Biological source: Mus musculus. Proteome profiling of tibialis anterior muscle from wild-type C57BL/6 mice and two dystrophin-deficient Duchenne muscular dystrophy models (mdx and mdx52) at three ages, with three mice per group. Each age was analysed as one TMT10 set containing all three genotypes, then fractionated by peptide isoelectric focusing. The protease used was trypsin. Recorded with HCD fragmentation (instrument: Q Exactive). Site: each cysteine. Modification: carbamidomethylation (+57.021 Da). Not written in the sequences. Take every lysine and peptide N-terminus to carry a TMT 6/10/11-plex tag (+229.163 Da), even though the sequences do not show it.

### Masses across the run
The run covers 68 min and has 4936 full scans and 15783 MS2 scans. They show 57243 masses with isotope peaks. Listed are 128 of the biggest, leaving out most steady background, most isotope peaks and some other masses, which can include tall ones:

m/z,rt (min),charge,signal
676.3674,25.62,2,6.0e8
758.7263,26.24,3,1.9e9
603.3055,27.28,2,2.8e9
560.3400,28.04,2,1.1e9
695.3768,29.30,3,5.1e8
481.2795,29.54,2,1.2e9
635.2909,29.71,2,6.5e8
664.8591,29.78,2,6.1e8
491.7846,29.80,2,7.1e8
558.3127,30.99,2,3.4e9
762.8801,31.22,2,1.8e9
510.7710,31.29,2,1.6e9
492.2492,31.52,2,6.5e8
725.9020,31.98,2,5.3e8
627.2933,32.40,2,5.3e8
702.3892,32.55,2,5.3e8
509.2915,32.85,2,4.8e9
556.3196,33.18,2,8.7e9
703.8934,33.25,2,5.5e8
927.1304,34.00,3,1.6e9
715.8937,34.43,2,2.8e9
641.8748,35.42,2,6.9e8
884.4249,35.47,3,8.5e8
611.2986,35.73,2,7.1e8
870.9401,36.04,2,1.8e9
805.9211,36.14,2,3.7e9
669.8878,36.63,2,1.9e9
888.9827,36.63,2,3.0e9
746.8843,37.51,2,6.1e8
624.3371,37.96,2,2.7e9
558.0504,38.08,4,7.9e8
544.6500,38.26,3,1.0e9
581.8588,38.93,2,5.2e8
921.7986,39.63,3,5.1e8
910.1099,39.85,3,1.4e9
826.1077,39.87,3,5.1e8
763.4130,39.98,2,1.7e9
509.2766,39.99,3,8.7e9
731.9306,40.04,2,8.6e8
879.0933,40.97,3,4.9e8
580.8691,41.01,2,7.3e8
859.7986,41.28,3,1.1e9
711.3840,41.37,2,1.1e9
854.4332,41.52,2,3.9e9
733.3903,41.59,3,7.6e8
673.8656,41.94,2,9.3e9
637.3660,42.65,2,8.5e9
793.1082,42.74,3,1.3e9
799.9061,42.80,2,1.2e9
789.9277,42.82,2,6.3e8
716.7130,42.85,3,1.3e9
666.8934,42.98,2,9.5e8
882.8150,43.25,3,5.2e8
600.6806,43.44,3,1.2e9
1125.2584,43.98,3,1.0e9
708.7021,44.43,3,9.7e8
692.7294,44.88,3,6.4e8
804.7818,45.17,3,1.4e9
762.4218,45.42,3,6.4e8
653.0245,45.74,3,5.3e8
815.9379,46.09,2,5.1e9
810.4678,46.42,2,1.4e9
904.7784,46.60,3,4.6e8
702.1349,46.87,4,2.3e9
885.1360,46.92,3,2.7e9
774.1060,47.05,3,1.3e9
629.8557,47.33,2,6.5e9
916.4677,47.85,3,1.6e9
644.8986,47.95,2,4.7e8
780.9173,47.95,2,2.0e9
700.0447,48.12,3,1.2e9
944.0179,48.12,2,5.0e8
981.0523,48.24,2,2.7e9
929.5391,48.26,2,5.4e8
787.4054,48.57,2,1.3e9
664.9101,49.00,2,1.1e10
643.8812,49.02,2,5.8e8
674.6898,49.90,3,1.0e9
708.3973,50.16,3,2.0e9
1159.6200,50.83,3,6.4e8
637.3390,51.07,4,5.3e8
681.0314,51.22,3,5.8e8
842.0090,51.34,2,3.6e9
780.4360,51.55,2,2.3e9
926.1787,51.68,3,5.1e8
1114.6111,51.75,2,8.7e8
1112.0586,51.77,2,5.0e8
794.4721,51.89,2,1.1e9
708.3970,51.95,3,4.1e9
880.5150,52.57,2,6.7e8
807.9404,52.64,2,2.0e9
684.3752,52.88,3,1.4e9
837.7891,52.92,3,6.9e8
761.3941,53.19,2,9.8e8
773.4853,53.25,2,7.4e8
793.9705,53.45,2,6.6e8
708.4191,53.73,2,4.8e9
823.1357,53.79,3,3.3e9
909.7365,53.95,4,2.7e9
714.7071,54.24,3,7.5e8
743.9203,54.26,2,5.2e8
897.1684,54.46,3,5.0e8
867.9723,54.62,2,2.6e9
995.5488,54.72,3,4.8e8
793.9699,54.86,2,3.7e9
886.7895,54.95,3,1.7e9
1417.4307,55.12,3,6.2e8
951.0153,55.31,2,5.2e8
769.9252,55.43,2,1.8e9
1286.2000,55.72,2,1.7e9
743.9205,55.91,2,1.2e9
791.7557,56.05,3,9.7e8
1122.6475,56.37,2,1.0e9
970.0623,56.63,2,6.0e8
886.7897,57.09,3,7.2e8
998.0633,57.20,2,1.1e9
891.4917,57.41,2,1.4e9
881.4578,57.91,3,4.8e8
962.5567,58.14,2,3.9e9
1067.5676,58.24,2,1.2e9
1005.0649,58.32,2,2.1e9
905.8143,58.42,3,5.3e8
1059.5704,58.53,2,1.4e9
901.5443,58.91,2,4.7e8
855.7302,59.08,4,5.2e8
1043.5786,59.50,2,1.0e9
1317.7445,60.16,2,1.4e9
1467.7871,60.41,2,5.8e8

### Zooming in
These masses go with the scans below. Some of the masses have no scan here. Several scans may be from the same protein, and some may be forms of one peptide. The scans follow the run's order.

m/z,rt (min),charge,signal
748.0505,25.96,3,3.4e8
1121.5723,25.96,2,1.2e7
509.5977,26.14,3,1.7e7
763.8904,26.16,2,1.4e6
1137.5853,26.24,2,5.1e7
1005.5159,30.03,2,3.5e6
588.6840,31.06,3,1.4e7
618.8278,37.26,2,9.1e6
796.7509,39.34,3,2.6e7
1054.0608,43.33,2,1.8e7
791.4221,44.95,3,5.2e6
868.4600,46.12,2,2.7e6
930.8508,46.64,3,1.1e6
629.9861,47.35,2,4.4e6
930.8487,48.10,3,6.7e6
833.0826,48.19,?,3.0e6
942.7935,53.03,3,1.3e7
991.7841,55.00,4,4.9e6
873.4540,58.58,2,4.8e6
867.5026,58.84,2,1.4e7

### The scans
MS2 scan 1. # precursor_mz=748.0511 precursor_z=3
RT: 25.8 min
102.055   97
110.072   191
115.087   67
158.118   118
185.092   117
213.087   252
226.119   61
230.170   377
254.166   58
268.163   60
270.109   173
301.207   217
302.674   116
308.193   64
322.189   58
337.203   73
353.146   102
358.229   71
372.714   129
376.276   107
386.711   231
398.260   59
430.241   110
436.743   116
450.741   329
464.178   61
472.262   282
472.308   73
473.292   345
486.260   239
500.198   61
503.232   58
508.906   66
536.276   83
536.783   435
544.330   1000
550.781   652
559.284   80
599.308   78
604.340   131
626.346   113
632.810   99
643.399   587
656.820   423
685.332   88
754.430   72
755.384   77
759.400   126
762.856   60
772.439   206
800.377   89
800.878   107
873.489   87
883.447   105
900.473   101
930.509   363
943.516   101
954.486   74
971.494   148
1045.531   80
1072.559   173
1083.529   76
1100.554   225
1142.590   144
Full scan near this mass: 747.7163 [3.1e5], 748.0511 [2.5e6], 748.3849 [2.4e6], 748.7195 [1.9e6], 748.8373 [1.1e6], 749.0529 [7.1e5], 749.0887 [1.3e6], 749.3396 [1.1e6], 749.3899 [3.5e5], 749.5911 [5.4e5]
Leading candidate: QREEQAEPDGTEVAD[-18.0106]K
Match confidence: 90%
Protein: Myosin-4 (Myh4, Q5SX39) (or a close relative)
Fragment ions:
102.055 imm E
185.092 internal PD-CO
213.087 internal PD
230.170 intact tag
270.109 internal PDG
322.189 b3^2
358.229 b1
376.276 y1
386.711 b4^2
450.741 b5^2
473.292 y2
486.260 b6^2
500.198 internal PDGTE
544.330 y3
550.781 b7^2
599.308 b8^2
626.346 b3-NH3
643.399 y4
656.820 b9^2
685.332 b10^2
754.430 y5-H2O
755.384 b4-NH3
772.439 y5
800.377 b12^2
800.878 b12^2+i
873.489 y6
883.447 b5-NH3
900.473 b5
930.509 y7
954.486 b6-NH3
1045.531 y8
1072.559 a7
1083.529 b7-NH3
1100.554 b7
1142.590 y9

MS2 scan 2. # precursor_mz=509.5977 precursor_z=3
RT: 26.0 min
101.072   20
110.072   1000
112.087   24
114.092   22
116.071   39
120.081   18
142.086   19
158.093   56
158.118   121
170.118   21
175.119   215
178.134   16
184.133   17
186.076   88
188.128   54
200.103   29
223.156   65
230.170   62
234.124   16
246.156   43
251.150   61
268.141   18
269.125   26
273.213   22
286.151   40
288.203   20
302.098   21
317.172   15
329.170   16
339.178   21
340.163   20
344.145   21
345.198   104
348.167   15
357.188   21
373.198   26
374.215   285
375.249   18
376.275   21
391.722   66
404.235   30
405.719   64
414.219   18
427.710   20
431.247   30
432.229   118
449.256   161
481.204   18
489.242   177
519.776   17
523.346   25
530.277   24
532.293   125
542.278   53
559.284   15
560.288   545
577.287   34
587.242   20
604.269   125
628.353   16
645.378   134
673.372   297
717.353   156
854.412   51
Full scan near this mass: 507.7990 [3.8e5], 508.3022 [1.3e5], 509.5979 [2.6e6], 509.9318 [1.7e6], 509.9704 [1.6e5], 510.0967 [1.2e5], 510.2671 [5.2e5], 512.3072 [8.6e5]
Leading candidate: DSQLHLDDAQR
Match confidence: 99%
Protein: a variant or close relative of Myosin-4 (Myh4, Q5SX39)
Fragment ions:
101.072 imm Q
110.072 imm H
112.087 imm R-NH3
158.093 y1-NH3
175.119 y1
200.103 internal AQ
223.156 internal LH-CO
230.170 intact tag
251.150 internal LH
286.151 y2-NH3
302.098 internal DDA
344.145 internal LDD
345.198 b1
357.188 y3-NH3
374.215 y3
404.235 a2
405.719 b5^2
414.219 b2-H2O
427.710 y7^2
432.229 b2
481.204 internal HLDD
489.242 y4
519.776 b7^2
532.293 a3
542.278 b3-H2O
560.288 b3
577.287 b8^2
587.242 y5-NH3
604.269 y5
645.378 a4
673.372 b4
717.353 y6
854.412 y7

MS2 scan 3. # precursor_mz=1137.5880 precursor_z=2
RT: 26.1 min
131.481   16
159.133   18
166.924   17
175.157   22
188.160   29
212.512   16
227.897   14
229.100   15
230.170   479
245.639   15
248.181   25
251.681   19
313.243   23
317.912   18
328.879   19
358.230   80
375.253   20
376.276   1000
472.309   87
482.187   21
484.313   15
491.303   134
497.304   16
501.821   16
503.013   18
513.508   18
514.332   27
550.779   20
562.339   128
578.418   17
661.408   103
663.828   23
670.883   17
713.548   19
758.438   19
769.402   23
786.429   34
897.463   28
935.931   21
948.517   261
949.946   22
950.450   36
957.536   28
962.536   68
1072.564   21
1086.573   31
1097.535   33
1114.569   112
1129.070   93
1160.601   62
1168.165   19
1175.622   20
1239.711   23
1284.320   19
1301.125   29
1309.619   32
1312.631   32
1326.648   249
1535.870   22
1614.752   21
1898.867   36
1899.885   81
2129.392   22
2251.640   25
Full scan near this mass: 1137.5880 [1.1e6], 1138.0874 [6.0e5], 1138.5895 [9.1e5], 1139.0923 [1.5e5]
Leading candidate: QREE[+14.0157]QAEPDGTEVADK
Match confidence: 45%
Runners-up: QRE[+14.0157]EQAEPDGTEVADK [45%]
These differ only in where the modification sits.
Protein: Myosin-4 (Myh4, Q5SX39) (or a close relative)
Fragment ions, taking the likeliest candidate:
230.170 intact tag
358.230 b1
376.276 y1
491.303 y2
497.304 b2-NH3
514.332 b2
562.339 y3
661.408 y4
663.828 b9^2
758.438 a4
769.402 b4-NH3
786.429 b4
897.463 b5-NH3
948.517 y7
949.946 b15^2
950.450 y15-NH3^2
1086.573 a7
1097.535 b7-NH3
1114.569 b7
1129.070 p-NH3^2
1160.601 y9
1309.619 b9-NH3
1326.648 b9
1614.752 y13-NH3

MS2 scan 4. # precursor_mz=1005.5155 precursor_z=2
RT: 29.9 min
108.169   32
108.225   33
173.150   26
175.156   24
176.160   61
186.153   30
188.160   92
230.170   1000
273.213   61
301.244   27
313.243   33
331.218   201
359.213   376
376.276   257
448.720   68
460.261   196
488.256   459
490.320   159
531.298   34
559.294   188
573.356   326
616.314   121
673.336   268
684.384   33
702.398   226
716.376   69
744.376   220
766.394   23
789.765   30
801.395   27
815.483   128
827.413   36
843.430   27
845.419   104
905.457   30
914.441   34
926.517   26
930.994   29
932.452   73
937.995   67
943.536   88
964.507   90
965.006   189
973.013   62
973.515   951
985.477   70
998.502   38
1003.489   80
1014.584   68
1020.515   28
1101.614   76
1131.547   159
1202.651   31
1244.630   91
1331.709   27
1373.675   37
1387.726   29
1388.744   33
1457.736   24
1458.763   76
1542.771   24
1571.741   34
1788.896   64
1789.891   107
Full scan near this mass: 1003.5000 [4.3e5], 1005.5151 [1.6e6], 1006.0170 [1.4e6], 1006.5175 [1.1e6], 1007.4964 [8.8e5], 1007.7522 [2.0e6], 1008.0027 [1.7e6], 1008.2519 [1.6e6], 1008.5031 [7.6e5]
Leading candidate: EEAGGATSAQIEM[+15.9949]NK
Match confidence: 99%
Protein: Myosin-4 (Myh4, Q5SX39) (or a close relative)
Fragment ions:
230.170 intact tag
331.218 a1
359.213 b1
376.276 y1
460.261 a2
488.256 b2
490.320 y2
531.298 a3
559.294 b3
573.356 y3-CH4SO
616.314 b4
673.336 b5
702.398 y4-CH4SO
716.376 a6
744.376 b6
766.394 y4
815.483 y5-CH4SO
827.413 b7-H2O
845.419 b7
914.441 b8-H2O
932.452 b8
943.536 y6-CH4SO
973.515 p-CH4SO^2
985.477 b9-H2O
1003.489 b9
1014.584 y7-CH4SO
1101.614 y8-CH4SO
1131.547 b10
1202.651 y9-CH4SO
1244.630 b11
1373.675 b12

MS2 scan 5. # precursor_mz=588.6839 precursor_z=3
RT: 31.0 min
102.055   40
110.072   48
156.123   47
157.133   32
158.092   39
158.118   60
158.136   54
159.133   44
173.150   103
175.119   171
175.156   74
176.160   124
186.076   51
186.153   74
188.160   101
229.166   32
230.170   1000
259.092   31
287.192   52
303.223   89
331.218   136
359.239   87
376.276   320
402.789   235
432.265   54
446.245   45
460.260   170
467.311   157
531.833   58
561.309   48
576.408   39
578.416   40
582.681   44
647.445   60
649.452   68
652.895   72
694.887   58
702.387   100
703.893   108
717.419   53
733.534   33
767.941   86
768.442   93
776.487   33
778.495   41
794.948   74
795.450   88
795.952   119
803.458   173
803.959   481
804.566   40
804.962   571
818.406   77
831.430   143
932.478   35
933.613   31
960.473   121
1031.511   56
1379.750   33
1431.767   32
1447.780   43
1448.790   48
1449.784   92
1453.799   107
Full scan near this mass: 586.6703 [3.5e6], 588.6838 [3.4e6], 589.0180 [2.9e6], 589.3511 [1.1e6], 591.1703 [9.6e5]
Leading candidate: TEELEEAKK
Match confidence: 99%
Protein: Myosin-4 (Myh4, Q5SX39) (or a close relative)
Fragment ions:
102.055 imm E
230.170 intact tag
303.223 a1
331.218 b1
376.276 y1
402.789 y3^2
432.265 a2
460.260 b2
467.311 y4^2
531.833 y5^2
561.309 a3
582.681 p-H2O^3
652.895 y7^2
694.887 b8^2
702.387 b4
717.419 y8^2
733.534 y2
804.566 y3
831.430 b5
932.478 a6
933.613 y4
960.473 b6
1031.511 b7

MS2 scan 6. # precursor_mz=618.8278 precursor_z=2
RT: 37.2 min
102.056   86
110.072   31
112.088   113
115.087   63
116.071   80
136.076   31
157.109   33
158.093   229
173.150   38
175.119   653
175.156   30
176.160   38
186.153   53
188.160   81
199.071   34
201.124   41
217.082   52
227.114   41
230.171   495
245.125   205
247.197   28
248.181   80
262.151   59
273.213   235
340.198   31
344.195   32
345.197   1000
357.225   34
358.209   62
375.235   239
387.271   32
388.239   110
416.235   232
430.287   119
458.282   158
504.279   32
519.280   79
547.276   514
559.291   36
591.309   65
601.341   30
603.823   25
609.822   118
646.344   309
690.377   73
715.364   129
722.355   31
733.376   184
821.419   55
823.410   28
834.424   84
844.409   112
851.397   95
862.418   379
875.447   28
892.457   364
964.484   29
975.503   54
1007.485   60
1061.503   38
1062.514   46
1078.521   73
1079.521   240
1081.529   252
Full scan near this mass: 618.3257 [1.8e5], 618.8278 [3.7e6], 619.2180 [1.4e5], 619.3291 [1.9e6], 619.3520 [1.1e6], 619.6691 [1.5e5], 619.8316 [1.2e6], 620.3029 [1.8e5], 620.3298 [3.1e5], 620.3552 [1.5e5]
Leading candidate: DAMVSQ[+0.9840]LSR
Match confidence: 99%
Protein: Myosin-4 (Myh4, Q5SX39)
Fragment ions:
112.088 imm R-NH3
157.109 y1-H2O
158.093 y1-NH3
175.119 y1
199.071 internal SQ[+0.9840]-H2O
201.124 internal LS
217.082 internal SQ[+0.9840]
230.171 intact tag
245.125 y2-NH3
262.151 y2
345.197 b1
357.225 y3-H2O
358.209 y3-NH3
375.235 y3
388.239 a2
416.235 b2
504.279 y4
519.280 a3
547.276 b3
591.309 y5
609.822 p-H2O^2
646.344 b4
690.377 y6
715.364 b5-H2O
733.376 b5
821.419 y7
834.424 a6
844.409 b6-H2O
862.418 b6
892.457 y8
975.503 b7

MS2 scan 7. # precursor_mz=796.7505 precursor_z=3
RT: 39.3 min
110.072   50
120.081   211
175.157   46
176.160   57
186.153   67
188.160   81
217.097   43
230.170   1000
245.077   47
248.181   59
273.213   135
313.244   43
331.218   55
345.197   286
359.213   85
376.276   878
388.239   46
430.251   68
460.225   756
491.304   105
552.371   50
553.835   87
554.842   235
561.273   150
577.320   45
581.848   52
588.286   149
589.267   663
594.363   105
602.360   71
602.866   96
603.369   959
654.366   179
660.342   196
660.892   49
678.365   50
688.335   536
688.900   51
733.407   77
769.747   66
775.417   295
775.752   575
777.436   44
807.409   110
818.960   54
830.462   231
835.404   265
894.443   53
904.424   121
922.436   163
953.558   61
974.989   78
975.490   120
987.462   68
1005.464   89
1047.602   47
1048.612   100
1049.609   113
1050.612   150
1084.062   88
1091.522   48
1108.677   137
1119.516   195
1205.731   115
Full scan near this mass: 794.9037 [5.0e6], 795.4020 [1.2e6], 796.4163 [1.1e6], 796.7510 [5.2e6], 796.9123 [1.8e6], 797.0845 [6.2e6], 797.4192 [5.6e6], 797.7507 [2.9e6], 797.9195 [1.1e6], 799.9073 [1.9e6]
Leading candidate: DDQ[+0.9840]VFSM[+15.9949]NPPKYDK
Match confidence: 99%
Protein: Myosin-4 (Myh4, Q5SX39)
Fragment ions:
120.081 imm F
230.170 intact tag
245.077 internal DQ[+0.9840]
345.197 b1
376.276 y1
460.225 b2
491.304 y2
552.371 internal PPK
554.842 y5^2
561.273 a3
589.267 b3
594.363 y6-H2O^2
603.369 y6^2
654.366 y3
660.342 a4
688.335 b4
733.407 internal PKYD
775.417 p-CH4SO^3
775.752 p-CH4SO^3+i
807.409 a5
830.462 internal PPKYD
835.404 b5
894.443 a6
904.424 b6-H2O
922.436 b6
1108.677 y5
1119.516 b8-CH4SO
1205.731 y6

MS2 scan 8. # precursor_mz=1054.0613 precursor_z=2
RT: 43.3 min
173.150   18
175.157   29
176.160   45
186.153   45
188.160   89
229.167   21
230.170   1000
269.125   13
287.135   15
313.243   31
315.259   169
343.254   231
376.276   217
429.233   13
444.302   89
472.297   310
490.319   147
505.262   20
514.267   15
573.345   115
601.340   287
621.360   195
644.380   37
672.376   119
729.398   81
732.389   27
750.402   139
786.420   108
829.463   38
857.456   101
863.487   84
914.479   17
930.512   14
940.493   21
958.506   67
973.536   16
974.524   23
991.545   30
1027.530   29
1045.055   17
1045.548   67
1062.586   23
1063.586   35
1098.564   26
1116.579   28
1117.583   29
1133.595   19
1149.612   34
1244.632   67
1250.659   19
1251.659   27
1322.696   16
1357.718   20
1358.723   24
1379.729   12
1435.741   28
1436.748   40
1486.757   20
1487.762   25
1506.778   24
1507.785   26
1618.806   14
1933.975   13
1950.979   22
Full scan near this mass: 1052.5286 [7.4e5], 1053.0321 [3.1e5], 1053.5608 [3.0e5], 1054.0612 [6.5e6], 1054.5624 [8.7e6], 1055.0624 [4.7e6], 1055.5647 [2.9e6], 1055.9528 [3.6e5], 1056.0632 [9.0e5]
Relative to scan 4, this peptide measures about 97.09 Da heavier. Recurring here: scan 4's y1 and y2. Moved by the same mass: that scan's y4 to 863.487 (y5 here).
Leading candidate: LEEAGGATSAQIEMNK
Match confidence: 99%
Protein: Myosin-4 (Myh4, Q5SX39) (or a close relative)
Fragment ions:
230.170 intact tag
269.125 internal SAQ-H2O
287.135 internal SAQ
315.259 a1
343.254 b1
376.276 y1
444.302 a2
472.297 b2
490.319 y2
573.345 a3
601.340 b3
621.360 y3
644.380 a4
672.376 b4
729.398 b5
732.389 y4-H2O
750.402 y4
786.420 b6
829.463 a7
857.456 b7
863.487 y5
930.512 a8
940.493 b8-H2O
958.506 b8
973.536 y6-H2O
974.524 y6-NH3
991.545 y6
1027.530 b9-H2O
1045.055 p-H2O^2
1062.586 y7
1098.564 b10-H2O
1116.579 b10
1117.583 b10+i
1149.612 y8
1244.632 b11
1250.659 y9
1251.659 y9+i
1357.718 b12
1358.723 b12+i
1435.741 y12
1436.748 y12+i
1486.757 b13
1487.762 b13+i
1506.778 y13
1507.785 y13+i
1618.806 y14-NH3

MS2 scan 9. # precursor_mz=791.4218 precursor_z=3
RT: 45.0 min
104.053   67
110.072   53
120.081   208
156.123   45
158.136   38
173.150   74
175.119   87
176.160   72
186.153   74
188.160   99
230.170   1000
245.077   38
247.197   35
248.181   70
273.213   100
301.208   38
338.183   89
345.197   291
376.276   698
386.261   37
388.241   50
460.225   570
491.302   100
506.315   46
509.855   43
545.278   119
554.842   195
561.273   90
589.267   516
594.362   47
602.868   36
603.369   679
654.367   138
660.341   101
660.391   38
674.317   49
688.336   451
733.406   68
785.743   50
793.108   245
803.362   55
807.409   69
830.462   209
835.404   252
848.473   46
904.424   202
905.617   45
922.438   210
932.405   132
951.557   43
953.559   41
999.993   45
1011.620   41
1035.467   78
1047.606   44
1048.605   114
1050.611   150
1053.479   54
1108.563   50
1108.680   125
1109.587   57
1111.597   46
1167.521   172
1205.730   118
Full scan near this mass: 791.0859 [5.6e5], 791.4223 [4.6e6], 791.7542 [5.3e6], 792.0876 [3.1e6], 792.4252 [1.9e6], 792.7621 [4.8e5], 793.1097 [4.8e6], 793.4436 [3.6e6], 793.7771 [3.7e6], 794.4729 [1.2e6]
Relative to scan 7, this peptide measures about 15.99 Da lighter. Recurring here: scan 7's b6, y1, y2, y3, y5, y5^2, y6 and y6^2.
Leading candidate: DDQ[+0.9840]VFSMNPPKYDK
Match confidence: 99%
Protein: Myosin-4 (Myh4, Q5SX39)
Fragment ions:
104.053 imm M
120.081 imm F
230.170 intact tag
245.077 internal DQ[+0.9840]
345.197 b1
376.276 y1
460.225 b2
491.302 y2
506.315 y4^2
554.842 y5^2
561.273 a3
589.267 b3
594.362 y6-H2O^2
603.369 y6^2
654.367 y3
660.341 a4
660.391 y7^2
688.336 b4
733.406 internal PKYD
785.743 p-NH3^3
807.409 a5
830.462 internal PPKYD
835.404 b5
904.424 b6-H2O
922.438 b6
1011.620 y4
1035.467 b7-H2O
1053.479 b7
1108.680 y5
1167.521 b8
1205.730 y6

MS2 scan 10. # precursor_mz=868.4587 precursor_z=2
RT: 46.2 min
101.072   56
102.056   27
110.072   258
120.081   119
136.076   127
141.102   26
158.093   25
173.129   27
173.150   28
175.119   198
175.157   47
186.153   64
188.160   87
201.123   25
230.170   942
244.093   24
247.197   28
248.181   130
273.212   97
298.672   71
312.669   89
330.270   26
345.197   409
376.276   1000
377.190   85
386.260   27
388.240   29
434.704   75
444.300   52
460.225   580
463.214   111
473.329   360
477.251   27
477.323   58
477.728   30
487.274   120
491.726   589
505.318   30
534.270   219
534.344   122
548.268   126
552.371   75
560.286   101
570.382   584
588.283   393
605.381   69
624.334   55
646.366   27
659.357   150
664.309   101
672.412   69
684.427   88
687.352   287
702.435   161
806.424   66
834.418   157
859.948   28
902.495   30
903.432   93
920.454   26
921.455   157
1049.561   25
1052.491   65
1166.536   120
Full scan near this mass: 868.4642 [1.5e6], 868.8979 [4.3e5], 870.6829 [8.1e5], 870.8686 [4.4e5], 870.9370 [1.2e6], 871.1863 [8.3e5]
Compared with scan 9, the neutral mass is about 636.34 Da lighter. The peaks in common include scan 9's b1, b2 and y1.
Leading candidate: DDQVFSMNPPK
Match confidence: 99%
Protein: Myosin-4 (Myh4, Q5SX39)
Fragment ions:
101.072 imm Q
120.081 imm F
230.170 intact tag
244.093 internal DQ
345.197 b1
376.276 y1
460.225 b2
473.329 y2
552.371 y3-H2O
560.286 a3
570.382 y3
588.283 b3
659.357 a4
684.427 y4
687.352 b4
806.424 a5
834.418 b5
859.948 p-NH3^2
902.495 y6
921.455 b6
1049.561 y7
1052.491 b7
1166.536 b8

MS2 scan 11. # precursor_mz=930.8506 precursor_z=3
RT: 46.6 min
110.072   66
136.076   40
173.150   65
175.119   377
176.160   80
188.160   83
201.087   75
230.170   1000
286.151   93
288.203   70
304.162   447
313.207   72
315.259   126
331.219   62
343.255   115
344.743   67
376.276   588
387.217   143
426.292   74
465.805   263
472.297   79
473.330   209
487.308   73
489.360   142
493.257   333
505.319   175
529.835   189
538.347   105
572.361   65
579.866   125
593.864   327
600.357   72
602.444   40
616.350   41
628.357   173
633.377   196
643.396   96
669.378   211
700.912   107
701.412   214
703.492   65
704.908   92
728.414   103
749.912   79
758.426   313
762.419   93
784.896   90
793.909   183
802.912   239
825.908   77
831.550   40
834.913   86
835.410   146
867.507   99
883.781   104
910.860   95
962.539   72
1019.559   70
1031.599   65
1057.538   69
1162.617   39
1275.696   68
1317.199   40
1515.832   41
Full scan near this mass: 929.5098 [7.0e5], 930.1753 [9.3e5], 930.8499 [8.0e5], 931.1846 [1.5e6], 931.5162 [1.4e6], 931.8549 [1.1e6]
Leading candidate: TKLEQQVDDLE[+14.0157]GSLEQEK
Match confidence: 90%
Protein: Myosin-4 (Myh4, Q5SX39) (or a close relative)
Fragment ions:
230.170 intact tag
331.219 b1
344.743 b2^2
376.276 y1
465.805 b4^2
487.308 y2-H2O
505.319 y2
529.835 b5^2
593.864 b6^2
616.350 y3-NH3
633.377 y3
643.396 b7^2
700.912 b8^2
749.912 b9-NH3^2
758.426 b9^2
762.419 y4
793.909 y12-H2O^2
802.912 y12^2
962.539 y6
1019.559 y7
1162.617 y8
1275.696 y9
1515.832 b9

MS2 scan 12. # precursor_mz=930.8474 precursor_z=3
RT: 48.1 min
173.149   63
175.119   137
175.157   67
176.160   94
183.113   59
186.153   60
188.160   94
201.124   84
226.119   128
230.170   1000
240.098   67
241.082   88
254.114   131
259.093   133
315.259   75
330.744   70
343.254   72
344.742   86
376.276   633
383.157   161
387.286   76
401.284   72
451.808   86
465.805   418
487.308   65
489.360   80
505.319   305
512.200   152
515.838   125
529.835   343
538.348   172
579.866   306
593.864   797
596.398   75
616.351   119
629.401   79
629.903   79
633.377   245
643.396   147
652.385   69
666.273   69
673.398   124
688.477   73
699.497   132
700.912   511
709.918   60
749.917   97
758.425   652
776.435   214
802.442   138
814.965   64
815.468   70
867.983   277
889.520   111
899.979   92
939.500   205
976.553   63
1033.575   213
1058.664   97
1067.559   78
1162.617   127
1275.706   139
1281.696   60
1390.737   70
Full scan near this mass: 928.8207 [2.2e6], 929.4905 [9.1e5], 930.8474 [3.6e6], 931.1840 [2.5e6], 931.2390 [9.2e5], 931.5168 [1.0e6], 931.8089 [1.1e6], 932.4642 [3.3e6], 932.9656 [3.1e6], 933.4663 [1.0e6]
Same precursor as scan 11. A modification may sit on another residue here, which would move the fragments between the two sites. Shared peaks include scan 11's b7^2, b8^2, b9^2, y1, y2, y3, y8 and y9.
Leading candidate: TKLEQQVDDLEGSLE[+14.0157]QEK
Match confidence: 90%
Protein: Myosin-4 (Myh4, Q5SX39) (or a close relative)
Fragment ions:
183.113 internal SL-H2O
201.124 internal SL
230.170 intact tag
344.742 b2^2
376.276 y1
401.284 b3^2
465.805 b4^2
487.308 y2-H2O
505.319 y2
529.835 b5^2
593.864 b6^2
616.351 y3-NH3
633.377 y3
643.396 b7^2
688.477 b2
700.912 b8^2
749.917 b9-NH3^2
758.425 b9^2
776.435 y4
814.965 b10^2
815.468 b10^2+i
889.520 y5
976.553 y6
1033.575 y7
1058.664 b5
1162.617 y8
1275.706 y9
1390.737 y10

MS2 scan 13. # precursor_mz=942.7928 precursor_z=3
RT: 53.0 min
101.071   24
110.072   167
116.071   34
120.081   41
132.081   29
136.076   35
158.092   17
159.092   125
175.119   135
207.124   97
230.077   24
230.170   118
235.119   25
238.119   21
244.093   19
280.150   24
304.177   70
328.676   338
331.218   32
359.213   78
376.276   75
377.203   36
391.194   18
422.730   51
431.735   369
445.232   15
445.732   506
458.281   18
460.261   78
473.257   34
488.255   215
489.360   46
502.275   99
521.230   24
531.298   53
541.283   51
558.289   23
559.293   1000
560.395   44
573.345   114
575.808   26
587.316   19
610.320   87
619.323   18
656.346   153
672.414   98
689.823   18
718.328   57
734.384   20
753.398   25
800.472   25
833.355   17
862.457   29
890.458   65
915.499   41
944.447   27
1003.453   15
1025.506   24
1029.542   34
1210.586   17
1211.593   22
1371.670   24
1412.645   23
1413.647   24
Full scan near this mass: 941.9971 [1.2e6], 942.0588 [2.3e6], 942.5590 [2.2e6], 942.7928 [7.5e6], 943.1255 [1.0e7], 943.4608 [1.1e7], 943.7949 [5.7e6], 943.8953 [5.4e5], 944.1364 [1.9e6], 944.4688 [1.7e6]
Leading candidate: Q[+0.9840]EAPPHIFSISDNAYQFM[+15.9949]LTDR
Match confidence: 99%
Protein: Myosin-4 (Myh4, Q5SX39) (or a close relative)
Fragment ions:
101.071 imm Q
110.072 imm H
120.081 imm F
136.076 imm Y
158.092 y1-NH3
175.119 y1
207.124 internal PH-CO
230.077 internal DN
230.170 intact tag
235.119 internal PH
331.218 a1
359.213 b1
391.194 y3
445.732 b6^2
460.261 a2
488.255 b2
502.275 b7^2
531.298 a3
541.283 b3-H2O
559.293 b3
575.808 b8^2
587.316 y5-CH4SO
610.320 b9-H2O^2
619.323 b9^2
656.346 b4
734.384 y6-CH4SO
753.398 b5
862.457 a6
890.458 b6
1025.506 y8-CH4SO
1210.586 y10-CH4SO
1211.593 y10-CH4SO+i
1412.645 y12-CH4SO
1413.647 y12-CH4SO+i

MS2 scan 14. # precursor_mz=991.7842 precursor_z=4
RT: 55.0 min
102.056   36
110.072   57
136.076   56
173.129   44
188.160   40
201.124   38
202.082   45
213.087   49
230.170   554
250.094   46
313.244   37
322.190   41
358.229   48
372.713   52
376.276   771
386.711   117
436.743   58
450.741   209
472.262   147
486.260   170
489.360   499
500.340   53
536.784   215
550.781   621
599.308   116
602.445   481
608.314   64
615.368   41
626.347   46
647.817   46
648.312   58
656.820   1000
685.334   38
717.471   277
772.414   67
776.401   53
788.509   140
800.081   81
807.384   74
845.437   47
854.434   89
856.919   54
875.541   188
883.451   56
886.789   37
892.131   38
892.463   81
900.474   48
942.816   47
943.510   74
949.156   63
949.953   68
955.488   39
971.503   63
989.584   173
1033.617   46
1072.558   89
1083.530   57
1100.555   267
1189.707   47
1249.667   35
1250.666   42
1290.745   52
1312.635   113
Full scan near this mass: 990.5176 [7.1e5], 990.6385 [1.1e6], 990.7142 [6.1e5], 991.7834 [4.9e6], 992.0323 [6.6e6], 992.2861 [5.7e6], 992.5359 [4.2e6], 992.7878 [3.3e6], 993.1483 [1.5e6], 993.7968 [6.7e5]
Against scan 1, this peptide measures about 1721.98 Da heavier. Recurring here: that scan's b5^2, b6^2, b7, b7^2, b8^2, b9^2, b10^2 and y1.
Leading candidate: QREEQAEPDGTE[+14.0157]VADKAAYLTSLNSADLLK
Match confidence: 85%
Protein: Myosin-4 (Myh4, Q5SX39)
Fragment ions:
102.056 imm E
136.076 imm Y
173.129 internal SL-CO
201.124 internal SL
202.082 internal NS
213.087 internal PD
230.170 intact tag
322.190 b3^2
358.229 b1
376.276 y1
386.711 b4^2
450.741 b5^2
486.260 b6^2
489.360 y2
500.340 internal KAA
550.781 b7^2
599.308 b8^2
602.445 y3
615.368 internal ADKA
626.347 b3-NH3
647.817 b9-H2O^2
648.312 b9-NH3^2
656.820 b9^2
685.334 b10^2
717.471 y4
772.414 b4
776.401 b17^3
788.509 y5
800.081 b18^3
807.384 b12^2
854.434 b19^3
856.919 b13^2
875.541 y6
883.451 b5-NH3
892.131 b20^3
892.463 b20^3+i
900.474 b5
949.953 b15^2
971.503 b6
989.584 y7
1033.617 y15^2
1072.558 a7
1083.530 b7-NH3
1100.555 b7
1189.707 y9
1290.745 y10
1312.635 b9

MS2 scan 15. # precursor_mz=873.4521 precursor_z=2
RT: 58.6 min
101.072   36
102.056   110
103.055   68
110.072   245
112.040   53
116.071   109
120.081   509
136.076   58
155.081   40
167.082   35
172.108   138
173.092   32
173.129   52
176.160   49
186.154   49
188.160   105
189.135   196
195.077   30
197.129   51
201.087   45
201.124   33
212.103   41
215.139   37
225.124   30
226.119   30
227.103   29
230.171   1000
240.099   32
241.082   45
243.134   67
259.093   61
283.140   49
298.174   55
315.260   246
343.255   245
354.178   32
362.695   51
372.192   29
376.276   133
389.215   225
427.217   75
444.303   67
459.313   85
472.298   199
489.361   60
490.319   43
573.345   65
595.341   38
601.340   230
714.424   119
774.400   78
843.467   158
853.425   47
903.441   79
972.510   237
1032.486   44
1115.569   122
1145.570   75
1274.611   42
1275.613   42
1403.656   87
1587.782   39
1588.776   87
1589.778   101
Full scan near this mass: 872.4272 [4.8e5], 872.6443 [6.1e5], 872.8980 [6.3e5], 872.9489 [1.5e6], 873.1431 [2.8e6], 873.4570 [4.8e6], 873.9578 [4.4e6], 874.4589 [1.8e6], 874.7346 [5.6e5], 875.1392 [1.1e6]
Leading candidate: IEELEEE[+14.0157]IEAER[+14.0157]
Match confidence: 40%
Runners-up: IEELEEE[+14.0157]LEAER[+14.0157] [40%]; IEELEEE[+14.0157]IEAE[+14.0157]R [5%]
Protein: Myosin-4 (Myh4, Q5SX39) (or a close relative)
Fragment ions, taking the likeliest candidate:
102.056 imm E
172.108 y1-NH3
173.092 internal EA-CO
189.135 y1
201.087 internal EA
215.139 internal EL-CO
225.124 internal EL-H2O
230.171 intact tag
241.082 internal EE-H2O
243.134 internal EL
259.093 internal EE
315.260 a1
343.255 b1
372.192 y3-NH3
389.215 y3
444.303 a2
472.298 b2
573.345 a3
601.340 b3
714.424 b4
774.400 y6
843.467 b5
903.441 y7
972.510 b6
1032.486 y8
1115.569 b7
1145.570 y9
1274.611 y10
1275.613 y10+i
1403.656 y11

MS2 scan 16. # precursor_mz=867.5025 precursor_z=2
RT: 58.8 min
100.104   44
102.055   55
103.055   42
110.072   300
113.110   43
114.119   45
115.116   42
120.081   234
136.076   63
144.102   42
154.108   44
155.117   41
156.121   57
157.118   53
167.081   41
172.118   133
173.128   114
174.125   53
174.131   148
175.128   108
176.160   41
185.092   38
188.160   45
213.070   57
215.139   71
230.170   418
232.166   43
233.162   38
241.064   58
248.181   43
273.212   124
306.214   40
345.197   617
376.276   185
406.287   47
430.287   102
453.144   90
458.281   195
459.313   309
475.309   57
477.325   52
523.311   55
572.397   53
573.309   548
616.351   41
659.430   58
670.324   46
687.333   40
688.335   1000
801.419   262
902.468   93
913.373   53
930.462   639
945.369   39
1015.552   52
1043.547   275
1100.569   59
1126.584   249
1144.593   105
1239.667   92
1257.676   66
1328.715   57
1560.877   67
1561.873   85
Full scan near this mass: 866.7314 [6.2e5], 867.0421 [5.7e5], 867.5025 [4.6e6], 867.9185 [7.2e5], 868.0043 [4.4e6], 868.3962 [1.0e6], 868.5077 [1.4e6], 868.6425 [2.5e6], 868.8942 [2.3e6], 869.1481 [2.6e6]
Leading candidate: DIDDLELTLTK
Match confidence: 99%
Protein: a variant or close relative of Myosin-4 (Myh4, Q5SX39)
Fragment ions:
102.055 imm E
215.139 internal LT
230.170 intact tag
345.197 b1
376.276 y1
430.287 a2
458.281 b2
459.313 y2-H2O
477.325 y2
572.397 y3-H2O
573.309 b3
670.324 b4-H2O
688.335 b4
801.419 b5
902.468 a6
930.462 b6
1015.552 a7
1043.547 b7
1126.584 b8-H2O
1144.593 b8
1239.667 b9-H2O
1257.676 b9

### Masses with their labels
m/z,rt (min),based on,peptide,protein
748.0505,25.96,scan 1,QREEQAEPDGTEVAD[-18.0106]K,Myh4 (or a close relative)
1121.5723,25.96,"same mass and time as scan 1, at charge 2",QREEQAEPDGTEVAD[-18.0106]K,Myh4 (or a close relative)
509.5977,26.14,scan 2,DSQLHLDDAQR,a variant or close relative of Myh4
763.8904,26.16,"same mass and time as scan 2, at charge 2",DSQLHLDDAQR,a variant or close relative of Myh4
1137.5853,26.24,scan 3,QREE[+14.0157]QAEPDGTEVADK (site uncertain),Myh4 (or a close relative)
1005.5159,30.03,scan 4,EEAGGATSAQIEM[+15.9949]NK,Myh4 (or a close relative)
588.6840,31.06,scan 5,TEELEEAKK,Myh4 (or a close relative)
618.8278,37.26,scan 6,DAMVSQ[+0.9840]LSR,Myh4
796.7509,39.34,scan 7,DDQ[+0.9840]VFSM[+15.9949]NPPKYDK,Myh4
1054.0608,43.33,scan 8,LEEAGGATSAQIEMNK,Myh4 (or a close relative)
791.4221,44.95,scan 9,DDQ[+0.9840]VFSMNPPKYDK,Myh4
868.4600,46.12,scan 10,DDQVFSMNPPK,Myh4
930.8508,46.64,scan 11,TKLEQQVDDLE[+14.0157]GSLEQEK,Myh4 (or a close relative)
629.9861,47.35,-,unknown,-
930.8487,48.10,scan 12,TKLEQQVDDLEGSLE[+14.0157]QEK,Myh4 (or a close relative)
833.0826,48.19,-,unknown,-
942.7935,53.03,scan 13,Q[+0.9840]EAPPHIFSISDNAYQFM[+15.9949]LTDR,Myh4 (or a close relative)
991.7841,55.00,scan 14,QREEQAEPDGTE[+14.0157]VADKAAYLTSLNSADLLK,Myh4
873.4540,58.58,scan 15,IEELEEE[+14.0157]IEAER[+14.0157] (site uncertain),Myh4 (or a close relative)
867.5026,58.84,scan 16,DIDDLELTLTK,a variant or close relative of Myh4

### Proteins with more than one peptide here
- Scans 1, 2, 3, 4, 5, 6, 7, 8, 9, 10, 11, 12, 13, 14, 15 and 16: 13 peptides of Myosin-4 (Myh4, Q5SX39) or of its close relatives.